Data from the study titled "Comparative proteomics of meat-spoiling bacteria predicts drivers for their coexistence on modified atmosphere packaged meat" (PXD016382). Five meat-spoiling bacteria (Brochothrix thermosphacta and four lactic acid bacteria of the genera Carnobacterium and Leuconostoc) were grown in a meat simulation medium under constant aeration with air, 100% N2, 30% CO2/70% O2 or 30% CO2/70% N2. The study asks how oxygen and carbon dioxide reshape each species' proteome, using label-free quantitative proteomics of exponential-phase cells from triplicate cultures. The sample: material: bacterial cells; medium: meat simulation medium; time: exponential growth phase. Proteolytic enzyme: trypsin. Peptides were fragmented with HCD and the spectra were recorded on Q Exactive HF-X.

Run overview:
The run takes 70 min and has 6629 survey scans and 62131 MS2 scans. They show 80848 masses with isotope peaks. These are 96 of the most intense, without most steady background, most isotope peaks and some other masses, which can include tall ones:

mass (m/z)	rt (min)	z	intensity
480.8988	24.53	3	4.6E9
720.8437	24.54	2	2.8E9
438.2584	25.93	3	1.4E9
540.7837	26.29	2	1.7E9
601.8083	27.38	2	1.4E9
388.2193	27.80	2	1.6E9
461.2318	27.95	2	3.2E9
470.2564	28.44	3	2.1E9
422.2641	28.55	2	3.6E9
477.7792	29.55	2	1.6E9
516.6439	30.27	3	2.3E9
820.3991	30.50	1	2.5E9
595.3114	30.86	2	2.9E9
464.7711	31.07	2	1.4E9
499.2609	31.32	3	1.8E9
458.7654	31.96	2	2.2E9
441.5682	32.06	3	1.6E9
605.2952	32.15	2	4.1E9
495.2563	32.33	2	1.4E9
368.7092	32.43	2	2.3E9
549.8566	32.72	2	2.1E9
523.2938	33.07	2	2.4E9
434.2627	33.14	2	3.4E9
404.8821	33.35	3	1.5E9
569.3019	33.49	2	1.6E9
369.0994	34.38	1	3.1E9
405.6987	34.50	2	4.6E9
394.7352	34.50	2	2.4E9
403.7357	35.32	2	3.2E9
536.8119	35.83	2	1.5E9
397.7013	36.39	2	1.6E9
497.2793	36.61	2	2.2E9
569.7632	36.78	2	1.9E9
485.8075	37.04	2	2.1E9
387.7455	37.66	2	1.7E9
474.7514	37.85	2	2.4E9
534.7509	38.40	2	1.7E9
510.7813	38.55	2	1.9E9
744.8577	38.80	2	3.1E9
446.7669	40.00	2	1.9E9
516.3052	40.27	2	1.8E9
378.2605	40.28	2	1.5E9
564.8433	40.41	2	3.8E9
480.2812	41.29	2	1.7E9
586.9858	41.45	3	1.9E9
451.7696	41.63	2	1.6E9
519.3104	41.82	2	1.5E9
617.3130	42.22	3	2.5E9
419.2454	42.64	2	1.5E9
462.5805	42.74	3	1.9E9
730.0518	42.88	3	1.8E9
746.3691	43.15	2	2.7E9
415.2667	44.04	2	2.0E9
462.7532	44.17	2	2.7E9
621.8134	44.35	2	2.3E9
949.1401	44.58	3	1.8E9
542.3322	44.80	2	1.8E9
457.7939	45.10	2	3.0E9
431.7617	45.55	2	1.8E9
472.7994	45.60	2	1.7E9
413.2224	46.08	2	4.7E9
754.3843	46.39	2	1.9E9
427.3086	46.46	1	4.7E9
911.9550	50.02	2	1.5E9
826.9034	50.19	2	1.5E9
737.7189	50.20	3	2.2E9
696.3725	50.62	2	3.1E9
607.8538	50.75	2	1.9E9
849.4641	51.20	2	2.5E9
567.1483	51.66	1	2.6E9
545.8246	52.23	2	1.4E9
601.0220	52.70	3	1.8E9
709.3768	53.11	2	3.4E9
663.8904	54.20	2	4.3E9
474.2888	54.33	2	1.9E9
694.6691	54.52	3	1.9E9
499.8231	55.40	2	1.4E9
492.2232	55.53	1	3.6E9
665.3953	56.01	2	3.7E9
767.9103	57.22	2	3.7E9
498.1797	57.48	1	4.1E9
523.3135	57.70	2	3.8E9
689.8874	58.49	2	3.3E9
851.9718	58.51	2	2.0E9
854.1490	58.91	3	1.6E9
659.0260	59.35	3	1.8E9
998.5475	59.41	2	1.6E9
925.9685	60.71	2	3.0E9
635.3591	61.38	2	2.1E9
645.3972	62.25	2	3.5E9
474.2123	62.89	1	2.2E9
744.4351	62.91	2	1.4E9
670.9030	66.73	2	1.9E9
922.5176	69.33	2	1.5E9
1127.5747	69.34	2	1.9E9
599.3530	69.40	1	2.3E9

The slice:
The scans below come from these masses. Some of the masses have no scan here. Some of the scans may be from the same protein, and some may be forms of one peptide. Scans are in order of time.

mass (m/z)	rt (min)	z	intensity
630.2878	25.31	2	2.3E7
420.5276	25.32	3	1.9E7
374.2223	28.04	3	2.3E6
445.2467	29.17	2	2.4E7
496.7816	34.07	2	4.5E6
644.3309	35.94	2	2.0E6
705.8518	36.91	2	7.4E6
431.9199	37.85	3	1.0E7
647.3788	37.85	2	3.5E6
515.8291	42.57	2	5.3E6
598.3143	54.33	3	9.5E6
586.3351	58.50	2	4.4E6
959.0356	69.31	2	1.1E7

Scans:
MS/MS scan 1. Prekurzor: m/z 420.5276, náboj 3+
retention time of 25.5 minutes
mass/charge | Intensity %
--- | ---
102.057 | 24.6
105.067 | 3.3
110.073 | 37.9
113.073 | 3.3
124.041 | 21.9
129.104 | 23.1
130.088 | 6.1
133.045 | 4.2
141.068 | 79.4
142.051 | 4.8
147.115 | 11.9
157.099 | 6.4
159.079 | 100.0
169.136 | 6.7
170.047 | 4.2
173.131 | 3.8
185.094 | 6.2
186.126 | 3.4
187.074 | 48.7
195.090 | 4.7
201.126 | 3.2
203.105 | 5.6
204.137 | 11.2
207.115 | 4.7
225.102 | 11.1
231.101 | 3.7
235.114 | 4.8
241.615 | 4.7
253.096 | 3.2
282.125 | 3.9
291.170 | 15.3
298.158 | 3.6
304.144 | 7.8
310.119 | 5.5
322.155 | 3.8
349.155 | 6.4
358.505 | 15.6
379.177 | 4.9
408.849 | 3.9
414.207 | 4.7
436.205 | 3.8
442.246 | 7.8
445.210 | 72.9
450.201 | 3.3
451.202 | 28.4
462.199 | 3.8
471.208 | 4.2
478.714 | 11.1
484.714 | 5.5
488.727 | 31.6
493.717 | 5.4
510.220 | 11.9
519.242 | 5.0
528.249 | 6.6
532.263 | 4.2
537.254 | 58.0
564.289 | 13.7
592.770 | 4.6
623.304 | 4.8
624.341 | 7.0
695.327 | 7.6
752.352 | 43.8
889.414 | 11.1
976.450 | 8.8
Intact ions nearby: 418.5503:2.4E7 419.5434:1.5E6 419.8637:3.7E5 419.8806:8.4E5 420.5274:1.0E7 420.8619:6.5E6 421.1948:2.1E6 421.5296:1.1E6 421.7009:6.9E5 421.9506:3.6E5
Peaks accounted for:
147.115: y1 +K
204.137: y2 +G
291.170: y3 +S
451.202: y4 +C(cam)
564.289: y5 +I
695.327: y6 +M
752.352: y7 +G
889.414: y8 +H
445.210: y8(2+)
976.450: y9 +S
488.727: y9(2+)
537.254: y10(2+) +P
358.505: y10(3+)
187.074: b2 +GE
129.104: y1-H2O
130.088: y1-NH3
186.126: y2-H2O
436.205: y8-H2O(2+)
528.249: y10-H2O(2+)
592.770: y11-H2O(2+)
159.079: a2
157.099: int PS-CO
185.094: int PS
195.090: int HG
225.102: int SH
282.125: int SHG
304.144: int PSH-H2O
322.155: int PSH
379.177: int PSHG
510.220: int PSHGM
623.304: int PSHGMI
102.057: immonium E
110.073: immonium H
133.045: immonium C(cam)
Sequences that fit: {"GEPSHGMIC(cam)SGK": "99%"}
Source protein: DUF4479 and tRNA-binding domain-containing protein (RAK27_15670, A0AAW9JXQ9)

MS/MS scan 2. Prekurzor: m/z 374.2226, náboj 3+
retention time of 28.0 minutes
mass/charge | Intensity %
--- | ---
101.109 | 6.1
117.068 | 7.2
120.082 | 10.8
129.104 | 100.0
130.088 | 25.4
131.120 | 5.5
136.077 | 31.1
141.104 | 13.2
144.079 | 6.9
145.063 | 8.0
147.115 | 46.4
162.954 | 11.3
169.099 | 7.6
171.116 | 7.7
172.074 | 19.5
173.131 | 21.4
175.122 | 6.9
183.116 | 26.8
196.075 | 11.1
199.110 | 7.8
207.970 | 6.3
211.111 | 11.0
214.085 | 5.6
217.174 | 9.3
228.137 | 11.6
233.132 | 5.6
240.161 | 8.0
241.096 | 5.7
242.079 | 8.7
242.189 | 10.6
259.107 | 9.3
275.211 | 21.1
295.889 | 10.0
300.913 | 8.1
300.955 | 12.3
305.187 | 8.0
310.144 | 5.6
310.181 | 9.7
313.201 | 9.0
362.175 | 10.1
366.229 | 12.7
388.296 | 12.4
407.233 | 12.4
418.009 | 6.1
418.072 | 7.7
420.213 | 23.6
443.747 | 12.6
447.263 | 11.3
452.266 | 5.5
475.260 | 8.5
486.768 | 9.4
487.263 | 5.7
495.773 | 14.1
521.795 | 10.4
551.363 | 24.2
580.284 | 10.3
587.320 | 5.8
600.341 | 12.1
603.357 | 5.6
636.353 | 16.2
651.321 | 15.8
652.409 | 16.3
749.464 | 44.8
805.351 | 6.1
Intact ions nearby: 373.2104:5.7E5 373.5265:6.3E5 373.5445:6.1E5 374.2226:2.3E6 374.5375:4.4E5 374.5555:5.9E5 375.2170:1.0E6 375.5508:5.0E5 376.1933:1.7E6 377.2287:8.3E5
Peaks accounted for:
147.115: y1 +K
275.211: y2 +K
388.296: y3 +I
551.363: y4 +Y
652.409: y5 +T
749.464: y6 +P
447.263: y8(2+) +GS
228.137: b2 +LN
129.104: y1-H2O
130.088: y1-NH3
366.229: y6-H2O(2+)
495.773: y9-NH3(2+)
211.111: b2-NH3
241.096: int NGS-H2O
259.107: int NGS
362.175: int PTY
475.260: int PTYI
603.357: int PTYIK
101.109: immonium K
136.077: immonium Y
Sequences that fit: {"LNGSPTYIKK": "99%"}
Source protein: Rrf2 family transcriptional regulator (RAK27_05915, A0AAW9K484)

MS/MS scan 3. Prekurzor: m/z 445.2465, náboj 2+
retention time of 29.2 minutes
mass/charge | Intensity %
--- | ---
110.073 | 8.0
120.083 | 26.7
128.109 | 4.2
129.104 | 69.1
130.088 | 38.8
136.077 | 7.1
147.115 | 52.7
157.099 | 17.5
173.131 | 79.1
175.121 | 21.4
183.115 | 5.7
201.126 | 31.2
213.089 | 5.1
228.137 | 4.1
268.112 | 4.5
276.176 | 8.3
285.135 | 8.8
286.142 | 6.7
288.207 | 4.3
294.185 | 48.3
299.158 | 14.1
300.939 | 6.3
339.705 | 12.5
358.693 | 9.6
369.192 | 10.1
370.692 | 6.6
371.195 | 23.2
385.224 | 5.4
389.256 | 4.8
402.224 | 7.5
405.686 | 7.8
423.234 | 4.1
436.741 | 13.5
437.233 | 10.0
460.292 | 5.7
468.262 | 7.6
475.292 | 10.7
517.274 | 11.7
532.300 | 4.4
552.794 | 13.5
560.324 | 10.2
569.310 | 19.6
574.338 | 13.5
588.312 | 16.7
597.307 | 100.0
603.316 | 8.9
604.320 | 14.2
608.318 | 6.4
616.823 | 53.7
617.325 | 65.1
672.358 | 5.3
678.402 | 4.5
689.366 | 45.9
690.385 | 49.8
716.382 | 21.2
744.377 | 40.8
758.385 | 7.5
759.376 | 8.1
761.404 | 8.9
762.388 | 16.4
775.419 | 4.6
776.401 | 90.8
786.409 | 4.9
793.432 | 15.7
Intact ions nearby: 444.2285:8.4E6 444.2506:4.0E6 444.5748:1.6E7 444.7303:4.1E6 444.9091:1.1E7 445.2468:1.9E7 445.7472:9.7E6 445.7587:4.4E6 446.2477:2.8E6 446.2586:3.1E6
Peaks accounted for:
175.121: y1 +R
288.207: y2 +L
389.256: y3 +T
460.292: y4 +A
574.338: y5 +N
689.366: y6 +D
776.401: y7 +S
201.126: b2 +IS
758.385: y7-H2O
759.376: y7-NH3
183.115: b2-H2O
173.131: a2
Sequences that fit: {"ISDNATLR": "99%"}
Source protein: ABC transporter permease (RAK27_09335, A0AAW9JQB1)

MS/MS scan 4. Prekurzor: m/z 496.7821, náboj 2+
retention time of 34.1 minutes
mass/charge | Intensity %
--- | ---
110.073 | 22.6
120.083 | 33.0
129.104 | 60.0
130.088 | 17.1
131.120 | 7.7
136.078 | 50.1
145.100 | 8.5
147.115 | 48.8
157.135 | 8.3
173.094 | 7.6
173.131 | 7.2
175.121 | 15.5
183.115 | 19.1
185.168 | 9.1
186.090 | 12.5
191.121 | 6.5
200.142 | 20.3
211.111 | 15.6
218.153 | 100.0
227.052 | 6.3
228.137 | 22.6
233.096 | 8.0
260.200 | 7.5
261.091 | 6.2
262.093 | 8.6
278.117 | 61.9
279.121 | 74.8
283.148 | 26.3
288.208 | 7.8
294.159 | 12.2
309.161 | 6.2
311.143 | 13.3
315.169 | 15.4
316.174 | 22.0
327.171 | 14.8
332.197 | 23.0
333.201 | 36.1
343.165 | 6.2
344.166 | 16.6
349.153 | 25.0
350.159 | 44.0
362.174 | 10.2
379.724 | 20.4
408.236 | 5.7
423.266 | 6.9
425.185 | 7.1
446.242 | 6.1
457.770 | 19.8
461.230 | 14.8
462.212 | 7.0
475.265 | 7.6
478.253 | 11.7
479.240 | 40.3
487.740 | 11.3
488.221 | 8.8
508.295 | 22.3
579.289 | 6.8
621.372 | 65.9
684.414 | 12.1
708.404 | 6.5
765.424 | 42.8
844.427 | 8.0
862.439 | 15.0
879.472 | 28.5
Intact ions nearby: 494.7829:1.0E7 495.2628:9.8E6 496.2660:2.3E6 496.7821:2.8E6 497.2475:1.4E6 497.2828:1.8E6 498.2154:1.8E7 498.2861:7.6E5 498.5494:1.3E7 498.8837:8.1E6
Relative to scan 2, this peptide measures about 128.10 Da lighter. Recurring here: that scan's b2 and y1. Moved by the same mass: that scan's y3 to 260.200 (y2 here), y4 to 423.266 (y3 here), y6 to 621.372 (y5 here).
Peaks accounted for:
147.115: y1 +K
260.200: y2 +I
423.266: y3 +Y
621.372: y5 +PT
708.404: y6 +S
765.424: y7 +G
879.472: y8 +N
228.137: b2 +LN
129.104: y1-H2O
130.088: y1-NH3
862.439: y8-NH3
211.111: b2-NH3
200.142: a2
343.165: int GSPT
344.166: int PTY-H2O
362.174: int PTY
475.265: int PTYI
136.078: immonium Y
Sequences that fit: {"LNGSPTYIK": "99%"}
Source protein: Rrf2 family transcriptional regulator (RAK27_05915, A0AAW9K484)

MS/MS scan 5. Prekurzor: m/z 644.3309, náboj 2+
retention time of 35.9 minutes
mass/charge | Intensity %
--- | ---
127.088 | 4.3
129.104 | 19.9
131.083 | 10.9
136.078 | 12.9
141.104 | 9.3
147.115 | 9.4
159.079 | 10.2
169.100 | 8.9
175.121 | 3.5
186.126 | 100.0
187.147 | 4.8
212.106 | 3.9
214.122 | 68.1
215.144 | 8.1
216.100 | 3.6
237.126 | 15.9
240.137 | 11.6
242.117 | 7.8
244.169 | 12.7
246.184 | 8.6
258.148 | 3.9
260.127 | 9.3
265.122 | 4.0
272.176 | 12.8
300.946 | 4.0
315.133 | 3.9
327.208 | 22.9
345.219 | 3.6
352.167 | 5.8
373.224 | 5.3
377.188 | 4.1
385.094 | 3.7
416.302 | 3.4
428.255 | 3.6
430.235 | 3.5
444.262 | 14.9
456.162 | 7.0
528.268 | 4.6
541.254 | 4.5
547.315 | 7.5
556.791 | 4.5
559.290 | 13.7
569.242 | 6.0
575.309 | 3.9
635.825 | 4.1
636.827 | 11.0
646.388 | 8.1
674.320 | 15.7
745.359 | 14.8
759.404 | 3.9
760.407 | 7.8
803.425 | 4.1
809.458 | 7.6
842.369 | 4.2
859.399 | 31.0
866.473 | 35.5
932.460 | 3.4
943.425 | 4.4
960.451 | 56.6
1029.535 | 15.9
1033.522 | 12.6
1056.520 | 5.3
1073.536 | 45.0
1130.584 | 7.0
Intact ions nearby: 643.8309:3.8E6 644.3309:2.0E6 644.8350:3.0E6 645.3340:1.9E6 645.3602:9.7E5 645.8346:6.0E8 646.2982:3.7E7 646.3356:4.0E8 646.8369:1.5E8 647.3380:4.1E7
Peaks accounted for:
175.121: y1 +R
272.176: y2 +P
373.224: y3 +T
444.262: y4 +A
559.290: y5 +D
674.320: y6 +D
745.359: y7 +A
859.399: y8 +N
960.451: y9 +T
1073.536: y10 +L
214.122: b2 +NV
327.208: b3 +L
428.255: b4 +T
842.369: y8-NH3
943.425: y9-NH3
528.268: y10-H2O(2+)
186.126: a2
187.147: int LT-CO
215.144: int LT
216.100: int TN
Sequences that fit: {"NVLTNADDATPR picked at isotope +1": "99%"}
Source protein: ABC transporter permease (RAK27_09335, A0AAW9JQB1)

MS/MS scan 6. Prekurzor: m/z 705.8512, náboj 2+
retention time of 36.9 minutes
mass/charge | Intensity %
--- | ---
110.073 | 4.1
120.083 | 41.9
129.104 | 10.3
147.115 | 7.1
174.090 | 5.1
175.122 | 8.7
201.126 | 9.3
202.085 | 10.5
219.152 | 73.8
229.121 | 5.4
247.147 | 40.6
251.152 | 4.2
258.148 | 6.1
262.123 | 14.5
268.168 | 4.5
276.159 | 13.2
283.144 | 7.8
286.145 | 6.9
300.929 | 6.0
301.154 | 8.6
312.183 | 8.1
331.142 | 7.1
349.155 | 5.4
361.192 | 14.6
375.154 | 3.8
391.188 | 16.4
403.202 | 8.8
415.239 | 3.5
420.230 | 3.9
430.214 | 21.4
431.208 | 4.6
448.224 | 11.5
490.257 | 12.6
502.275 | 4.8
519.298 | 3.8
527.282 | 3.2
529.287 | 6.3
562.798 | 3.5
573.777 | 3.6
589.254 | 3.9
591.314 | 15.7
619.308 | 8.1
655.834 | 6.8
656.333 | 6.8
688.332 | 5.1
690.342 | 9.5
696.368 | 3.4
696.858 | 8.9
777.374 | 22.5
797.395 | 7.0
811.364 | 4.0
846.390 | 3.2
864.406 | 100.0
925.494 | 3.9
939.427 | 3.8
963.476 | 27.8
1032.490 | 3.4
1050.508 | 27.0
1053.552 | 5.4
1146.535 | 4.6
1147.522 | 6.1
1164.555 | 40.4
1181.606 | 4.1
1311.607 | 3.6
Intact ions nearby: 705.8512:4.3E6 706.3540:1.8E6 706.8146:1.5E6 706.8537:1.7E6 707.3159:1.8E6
Peaks accounted for:
147.115: y1 +K
276.159: y2 +E
391.188: y3 +D
490.257: y4 +V
619.308: y5 +E
690.342: y6 +A
777.374: y7 +S
864.406: y8 +S
963.476: y9 +V
1050.508: y10 +S
1164.555: y11 +N
247.147: b2 +VF
361.192: b3 +N
448.224: b4 +S
129.104: y1-H2O
258.148: y2-H2O
846.390: y8-H2O
1032.490: y10-H2O
1146.535: y11-H2O
1147.522: y11-NH3
573.777: y11-H2O(2+)
430.214: b4-H2O
529.287: b5-H2O
219.152: a2
420.230: a4
174.090: int NS-CO
201.126: int EV-CO
202.085: int NS
229.121: int EV
262.123: int FN
283.144: int NSV-H2O
301.154: int NSV
331.142: int FNS-H2O
349.155: int FNS
375.154: int SSAE
120.083: immonium F
Sequences that fit: {"VFNSVSSAEVDEK": "99%"}
Source protein: Rrf2 family transcriptional regulator (RAK27_05915, A0AAW9K484)

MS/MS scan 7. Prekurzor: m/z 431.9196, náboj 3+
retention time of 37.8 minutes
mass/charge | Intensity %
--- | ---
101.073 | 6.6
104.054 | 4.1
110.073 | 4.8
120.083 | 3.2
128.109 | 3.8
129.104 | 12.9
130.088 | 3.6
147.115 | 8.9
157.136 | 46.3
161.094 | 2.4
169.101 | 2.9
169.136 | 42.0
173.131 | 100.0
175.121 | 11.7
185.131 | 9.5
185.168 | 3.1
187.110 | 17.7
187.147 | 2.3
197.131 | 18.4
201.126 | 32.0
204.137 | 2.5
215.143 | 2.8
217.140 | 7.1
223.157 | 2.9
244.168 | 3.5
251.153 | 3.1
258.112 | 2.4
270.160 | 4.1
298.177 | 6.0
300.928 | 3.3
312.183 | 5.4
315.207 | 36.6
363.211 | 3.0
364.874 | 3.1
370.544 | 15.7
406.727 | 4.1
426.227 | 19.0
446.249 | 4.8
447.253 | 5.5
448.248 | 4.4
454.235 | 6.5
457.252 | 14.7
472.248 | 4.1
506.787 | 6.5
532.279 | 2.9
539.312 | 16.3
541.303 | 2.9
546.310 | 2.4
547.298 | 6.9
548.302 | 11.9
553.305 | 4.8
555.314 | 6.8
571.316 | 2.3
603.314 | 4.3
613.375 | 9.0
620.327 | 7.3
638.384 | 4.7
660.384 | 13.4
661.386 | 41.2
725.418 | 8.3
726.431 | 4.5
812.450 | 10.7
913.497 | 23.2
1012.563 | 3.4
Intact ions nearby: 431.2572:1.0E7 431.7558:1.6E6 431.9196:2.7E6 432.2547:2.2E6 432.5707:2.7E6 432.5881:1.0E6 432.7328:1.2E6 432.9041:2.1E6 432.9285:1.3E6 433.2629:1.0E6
Peaks accounted for:
175.121: y1 +R
312.183: y2 +H
426.227: y3 +N
539.312: y4 +I
270.160: y4(2+)
638.384: y5 +V
725.418: y6 +S
363.211: y6(2+)
812.450: y7 +S
406.727: y7(2+)
913.497: y8 +T
457.252: y8(2+)
1012.563: y9 +V
506.787: y9(2+)
555.314: y10(2+) +P
370.544: y10(3+)
185.131: b2 +AI
448.248: y8-H2O(2+)
546.310: y10-H2O(2+)
157.136: a2
472.248: int PVTSS
571.316: int PVTSSV
110.073: immonium H
Sequences that fit: {"AIPVTSSVINHR": "99%"}
Source protein: Rrf2 family transcriptional regulator (RAK27_05915, A0AAW9K484)
Another precursor seems to contribute: TVITMPAK (2+, m/z 430.76): y1 147.115, b2 201.126, y3 315.207, y4 446.249, y5 547.298, y6 660.384

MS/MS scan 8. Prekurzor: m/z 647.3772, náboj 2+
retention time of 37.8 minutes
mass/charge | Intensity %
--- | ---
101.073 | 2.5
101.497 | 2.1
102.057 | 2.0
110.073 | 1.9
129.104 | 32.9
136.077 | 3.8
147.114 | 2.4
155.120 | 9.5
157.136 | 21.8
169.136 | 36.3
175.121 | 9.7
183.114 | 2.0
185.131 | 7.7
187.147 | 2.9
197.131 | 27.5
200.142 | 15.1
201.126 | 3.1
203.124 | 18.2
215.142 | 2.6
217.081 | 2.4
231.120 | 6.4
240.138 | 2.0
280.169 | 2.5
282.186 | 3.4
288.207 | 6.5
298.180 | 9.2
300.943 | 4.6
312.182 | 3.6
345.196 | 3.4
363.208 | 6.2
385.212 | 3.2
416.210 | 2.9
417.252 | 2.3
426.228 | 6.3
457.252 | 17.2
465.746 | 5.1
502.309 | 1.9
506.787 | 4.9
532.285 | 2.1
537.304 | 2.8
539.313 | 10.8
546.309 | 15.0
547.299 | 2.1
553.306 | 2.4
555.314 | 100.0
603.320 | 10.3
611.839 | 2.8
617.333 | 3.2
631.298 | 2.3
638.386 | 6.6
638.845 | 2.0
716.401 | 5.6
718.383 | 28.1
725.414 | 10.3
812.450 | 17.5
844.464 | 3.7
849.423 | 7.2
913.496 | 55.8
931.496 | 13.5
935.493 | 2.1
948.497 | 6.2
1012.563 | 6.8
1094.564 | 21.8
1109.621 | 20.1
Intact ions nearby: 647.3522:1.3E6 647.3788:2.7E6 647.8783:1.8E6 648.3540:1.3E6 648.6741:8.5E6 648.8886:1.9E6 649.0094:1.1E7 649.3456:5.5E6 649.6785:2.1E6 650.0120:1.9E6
Same neutral mass as scan 7, in a different charge state and at about the same time. Shared peaks include that scan's y6, y6(2+), y7, y8, y8(2+), y9, y9(2+) and y10(2+).
Peaks accounted for:
175.121: y1 +R
312.182: y2 +H
426.228: y3 +N
539.313: y4 +I
638.386: y5 +V
725.414: y6 +S
363.208: y6(2+)
812.450: y7 +S
913.496: y8 +T
457.252: y8(2+)
1012.563: y9 +V
506.787: y9(2+)
1109.621: y10 +P
555.314: y10(2+)
185.131: b2 +AI
282.186: b3 +P
546.309: y10-H2O(2+)
157.136: a2
169.136: int PV-CO
183.114: int VT-H2O
197.131: int PV
201.126: int VT
280.169: int PVT-H2O
298.180: int PVT
385.212: int PVTS
110.073: immonium H
Sequences that fit: {"AIPVTSSVINHR": "99%"}
Source protein: Rrf2 family transcriptional regulator (RAK27_05915, A0AAW9K484)

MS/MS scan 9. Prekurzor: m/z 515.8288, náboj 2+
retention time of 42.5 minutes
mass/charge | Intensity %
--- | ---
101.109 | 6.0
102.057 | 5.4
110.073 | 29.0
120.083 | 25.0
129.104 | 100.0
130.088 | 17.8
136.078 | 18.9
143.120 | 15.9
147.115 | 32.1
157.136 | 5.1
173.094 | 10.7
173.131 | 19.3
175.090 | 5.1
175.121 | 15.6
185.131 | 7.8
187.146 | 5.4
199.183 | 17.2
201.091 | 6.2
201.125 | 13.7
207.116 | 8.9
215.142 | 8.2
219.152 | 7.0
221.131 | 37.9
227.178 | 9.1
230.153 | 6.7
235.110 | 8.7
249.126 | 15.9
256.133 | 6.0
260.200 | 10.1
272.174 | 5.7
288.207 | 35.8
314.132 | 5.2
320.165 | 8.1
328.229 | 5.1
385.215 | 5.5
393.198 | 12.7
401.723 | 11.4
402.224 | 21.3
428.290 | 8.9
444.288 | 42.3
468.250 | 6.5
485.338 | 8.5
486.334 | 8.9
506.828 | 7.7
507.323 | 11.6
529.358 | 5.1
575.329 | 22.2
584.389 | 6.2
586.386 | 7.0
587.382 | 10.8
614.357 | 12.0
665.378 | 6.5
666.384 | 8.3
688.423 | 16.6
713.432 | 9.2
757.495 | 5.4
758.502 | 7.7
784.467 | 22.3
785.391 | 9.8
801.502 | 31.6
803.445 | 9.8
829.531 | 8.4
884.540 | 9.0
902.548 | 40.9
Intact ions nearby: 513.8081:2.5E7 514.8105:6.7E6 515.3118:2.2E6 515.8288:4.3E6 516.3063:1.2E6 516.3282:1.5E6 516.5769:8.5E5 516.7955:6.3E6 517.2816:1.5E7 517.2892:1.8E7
Peaks accounted for: no ion series assigned
Sequences that fit: unassigned

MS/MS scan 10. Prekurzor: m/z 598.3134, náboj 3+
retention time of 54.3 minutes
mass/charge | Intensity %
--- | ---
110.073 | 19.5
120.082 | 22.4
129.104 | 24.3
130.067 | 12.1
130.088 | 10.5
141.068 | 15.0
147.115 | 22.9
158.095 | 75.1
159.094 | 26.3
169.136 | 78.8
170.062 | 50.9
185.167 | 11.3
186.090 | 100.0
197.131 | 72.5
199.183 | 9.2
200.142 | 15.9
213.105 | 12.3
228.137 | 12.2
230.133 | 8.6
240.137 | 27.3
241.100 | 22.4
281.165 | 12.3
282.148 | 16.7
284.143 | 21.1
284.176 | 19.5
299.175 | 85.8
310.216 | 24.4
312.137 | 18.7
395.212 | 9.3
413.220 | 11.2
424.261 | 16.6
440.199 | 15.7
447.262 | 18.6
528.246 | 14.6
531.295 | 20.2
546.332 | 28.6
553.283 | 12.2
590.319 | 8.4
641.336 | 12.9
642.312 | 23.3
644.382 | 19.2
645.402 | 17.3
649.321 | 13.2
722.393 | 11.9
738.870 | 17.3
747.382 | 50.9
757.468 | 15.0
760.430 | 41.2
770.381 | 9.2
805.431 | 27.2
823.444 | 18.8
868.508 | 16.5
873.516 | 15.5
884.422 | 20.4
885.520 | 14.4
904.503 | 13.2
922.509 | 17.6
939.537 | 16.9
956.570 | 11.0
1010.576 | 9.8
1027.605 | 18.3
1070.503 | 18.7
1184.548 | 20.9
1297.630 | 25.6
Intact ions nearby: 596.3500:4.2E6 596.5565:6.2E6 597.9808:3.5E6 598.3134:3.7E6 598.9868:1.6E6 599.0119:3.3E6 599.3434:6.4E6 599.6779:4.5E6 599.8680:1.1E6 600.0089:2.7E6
Peaks accounted for:
147.115: y1 +K
284.176: y2 +H
413.220: y3 +E
528.246: y4 +D
641.336: y5 +L
770.381: y6 +E
884.422: y7 +N
1070.503: y8 +W
1184.548: y9 +N
1297.630: y10 +L
649.321: y10(2+)
747.382: y12(2+) +PV
186.090: b2 +NA
299.175: b3 +I
129.104: y1-H2O
130.088: y1-NH3
395.212: y3-H2O
738.870: y12-NH3(2+)
281.165: b3-H2O
282.148: b3-NH3
158.095: a2
169.136: int PV-CO
197.131: int PV
200.142: int LN-CO
228.137: int LN
310.216: int IPV
424.261: int PVLN
110.073: immonium H
159.094: immonium W
Sequences that fit: {"NAIPVLNWNELDEHK picked at isotope +1": "99%"}
Source protein: Rrf2 family transcriptional regulator (RAK27_05915, A0AAW9K484)

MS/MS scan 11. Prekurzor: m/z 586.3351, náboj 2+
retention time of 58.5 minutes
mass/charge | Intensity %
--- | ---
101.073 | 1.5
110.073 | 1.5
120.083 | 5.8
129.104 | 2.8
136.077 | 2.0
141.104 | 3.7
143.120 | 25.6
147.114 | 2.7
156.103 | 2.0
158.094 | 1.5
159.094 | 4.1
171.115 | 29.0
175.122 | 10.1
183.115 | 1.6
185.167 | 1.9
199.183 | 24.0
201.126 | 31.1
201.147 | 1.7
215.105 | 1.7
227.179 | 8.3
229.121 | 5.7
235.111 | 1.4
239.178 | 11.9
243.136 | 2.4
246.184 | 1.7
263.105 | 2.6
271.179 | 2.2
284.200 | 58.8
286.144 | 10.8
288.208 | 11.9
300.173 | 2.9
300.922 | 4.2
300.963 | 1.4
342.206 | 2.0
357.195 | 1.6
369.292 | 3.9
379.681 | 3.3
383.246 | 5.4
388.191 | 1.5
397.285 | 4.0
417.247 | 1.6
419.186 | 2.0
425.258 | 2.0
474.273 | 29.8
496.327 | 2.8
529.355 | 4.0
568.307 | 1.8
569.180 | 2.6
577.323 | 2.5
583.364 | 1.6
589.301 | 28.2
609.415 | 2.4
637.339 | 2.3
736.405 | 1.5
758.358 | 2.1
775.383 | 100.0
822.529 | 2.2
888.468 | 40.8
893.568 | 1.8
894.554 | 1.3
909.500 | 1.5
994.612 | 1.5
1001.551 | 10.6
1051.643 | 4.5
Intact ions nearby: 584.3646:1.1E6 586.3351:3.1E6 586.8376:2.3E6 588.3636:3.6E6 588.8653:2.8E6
Peaks accounted for:
175.122: y1 +R
288.208: y2 +L
417.247: y3 +E
474.273: y4 +G
589.301: y5 +D
775.383: y6 +W
388.191: y6(2+)
888.468: y7 +I
1001.551: y8 +L
171.115: b2 +GL
284.200: b3 +L
397.285: b4 +I
583.364: b5 +W
158.094: y1-NH3
271.179: y2-NH3
758.358: y6-NH3
379.681: y6-NH3(2+)
143.120: a2
369.292: a4
577.323: prec-H2O(2+)
199.183: int LL-CO
227.179: int LL
243.136: int EL
300.173: int IW
159.094: immonium W
Sequences that fit: {"GLLIWDGELR": "90%", "GLIIWDGELR": "5%"}
These differ only by I and L, which have the same mass.
Source protein: DUF4479 and tRNA-binding domain-containing protein (RAK27_15670, A0AAW9JXQ9)

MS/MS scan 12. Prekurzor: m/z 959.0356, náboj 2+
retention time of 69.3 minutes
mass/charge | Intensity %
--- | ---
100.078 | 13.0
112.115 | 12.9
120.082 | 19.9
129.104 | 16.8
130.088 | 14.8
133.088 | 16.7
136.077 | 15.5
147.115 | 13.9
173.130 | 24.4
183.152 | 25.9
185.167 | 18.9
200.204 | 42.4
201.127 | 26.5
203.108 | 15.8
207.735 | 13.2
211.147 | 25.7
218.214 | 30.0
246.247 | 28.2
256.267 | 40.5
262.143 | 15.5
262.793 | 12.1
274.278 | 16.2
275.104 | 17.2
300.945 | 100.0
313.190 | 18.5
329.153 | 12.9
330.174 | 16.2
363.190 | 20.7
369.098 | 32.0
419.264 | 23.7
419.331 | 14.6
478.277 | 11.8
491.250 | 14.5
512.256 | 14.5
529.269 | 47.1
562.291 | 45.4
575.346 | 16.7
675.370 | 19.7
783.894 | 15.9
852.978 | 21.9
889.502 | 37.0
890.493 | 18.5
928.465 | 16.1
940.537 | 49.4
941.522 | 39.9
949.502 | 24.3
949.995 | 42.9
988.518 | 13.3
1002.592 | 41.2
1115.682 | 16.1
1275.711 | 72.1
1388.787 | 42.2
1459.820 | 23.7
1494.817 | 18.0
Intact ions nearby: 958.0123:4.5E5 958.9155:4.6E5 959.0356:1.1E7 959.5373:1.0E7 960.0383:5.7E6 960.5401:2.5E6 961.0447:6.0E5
Peaks accounted for:
147.115: y1 +K
262.143: y2 +D
491.250: y4 +TQ
562.291: y5 +A
675.370: y6 +L
889.502: y8 +TL
1002.592: y9 +I
1115.682: y10 +I
1275.711: y11 +C(cam)
1388.787: y12 +I
1459.820: y13 +A
201.127: b2 +SL
330.174: b3 +E
529.269: b5 +QA
129.104: y1-H2O
130.088: y1-NH3
173.130: a2
313.190: int QAI
Sequences that fit: {"SLEQAIC(cam)IITLLATQDK": "99%"}
Source protein: Rrf2 family transcriptional regulator (RAK27_05915, A0AAW9K484)

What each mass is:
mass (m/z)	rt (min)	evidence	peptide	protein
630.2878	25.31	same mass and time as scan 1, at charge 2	GEPSHGMIC(cam)SGK	DUF4479 and tRNA-binding domain-containing protein (A0AAW9JXQ9)
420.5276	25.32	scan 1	GEPSHGMIC(cam)SGK	DUF4479 and tRNA-binding domain-containing protein (A0AAW9JXQ9)
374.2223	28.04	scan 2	LNGSPTYIKK	Rrf2 family transcriptional regulator (A0AAW9K484)
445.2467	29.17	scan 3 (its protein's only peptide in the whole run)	ISDNATLR	ABC transporter permease (A0AAW9JQB1) (rests on one peptide)
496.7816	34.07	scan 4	LNGSPTYIK	Rrf2 family transcriptional regulator (A0AAW9K484)
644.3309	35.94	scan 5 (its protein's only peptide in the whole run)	NVLTNADDATPR picked at isotope +1	ABC transporter permease (A0AAW9JQB1) (rests on one peptide)
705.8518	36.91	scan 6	VFNSVSSAEVDEK	Rrf2 family transcriptional regulator (A0AAW9K484)
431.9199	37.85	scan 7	AIPVTSSVINHR	Rrf2 family transcriptional regulator (A0AAW9K484)
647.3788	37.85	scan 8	AIPVTSSVINHR	Rrf2 family transcriptional regulator (A0AAW9K484)
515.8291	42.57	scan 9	unassigned	-
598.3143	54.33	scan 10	NAIPVLNWNELDEHK picked at isotope +1	Rrf2 family transcriptional regulator (A0AAW9K484)
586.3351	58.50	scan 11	GLLIWDGELR	DUF4479 and tRNA-binding domain-containing protein (A0AAW9JXQ9)
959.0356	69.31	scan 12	SLEQAIC(cam)IITLLATQDK	Rrf2 family transcriptional regulator (A0AAW9K484)

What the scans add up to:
- Scans 1 and 11: 2 peptides of DUF4479 and tRNA-binding domain-containing protein (RAK27_15670, A0AAW9JXQ9). These scans cover residues 153-174 of its 204 residues.
- Scans 2, 4, 6, 7, 8, 10 and 12: 6 peptides of Rrf2 family transcriptional regulator (RAK27_05915, A0AAW9K484). These scans cover residues 6-44, 145-159 and 165-177 of its 177 residues.
- Scans 3 and 5: 2 peptides of ABC transporter permease (RAK27_09335, A0AAW9JQB1). These scans cover residues 161-180 of its 364 residues.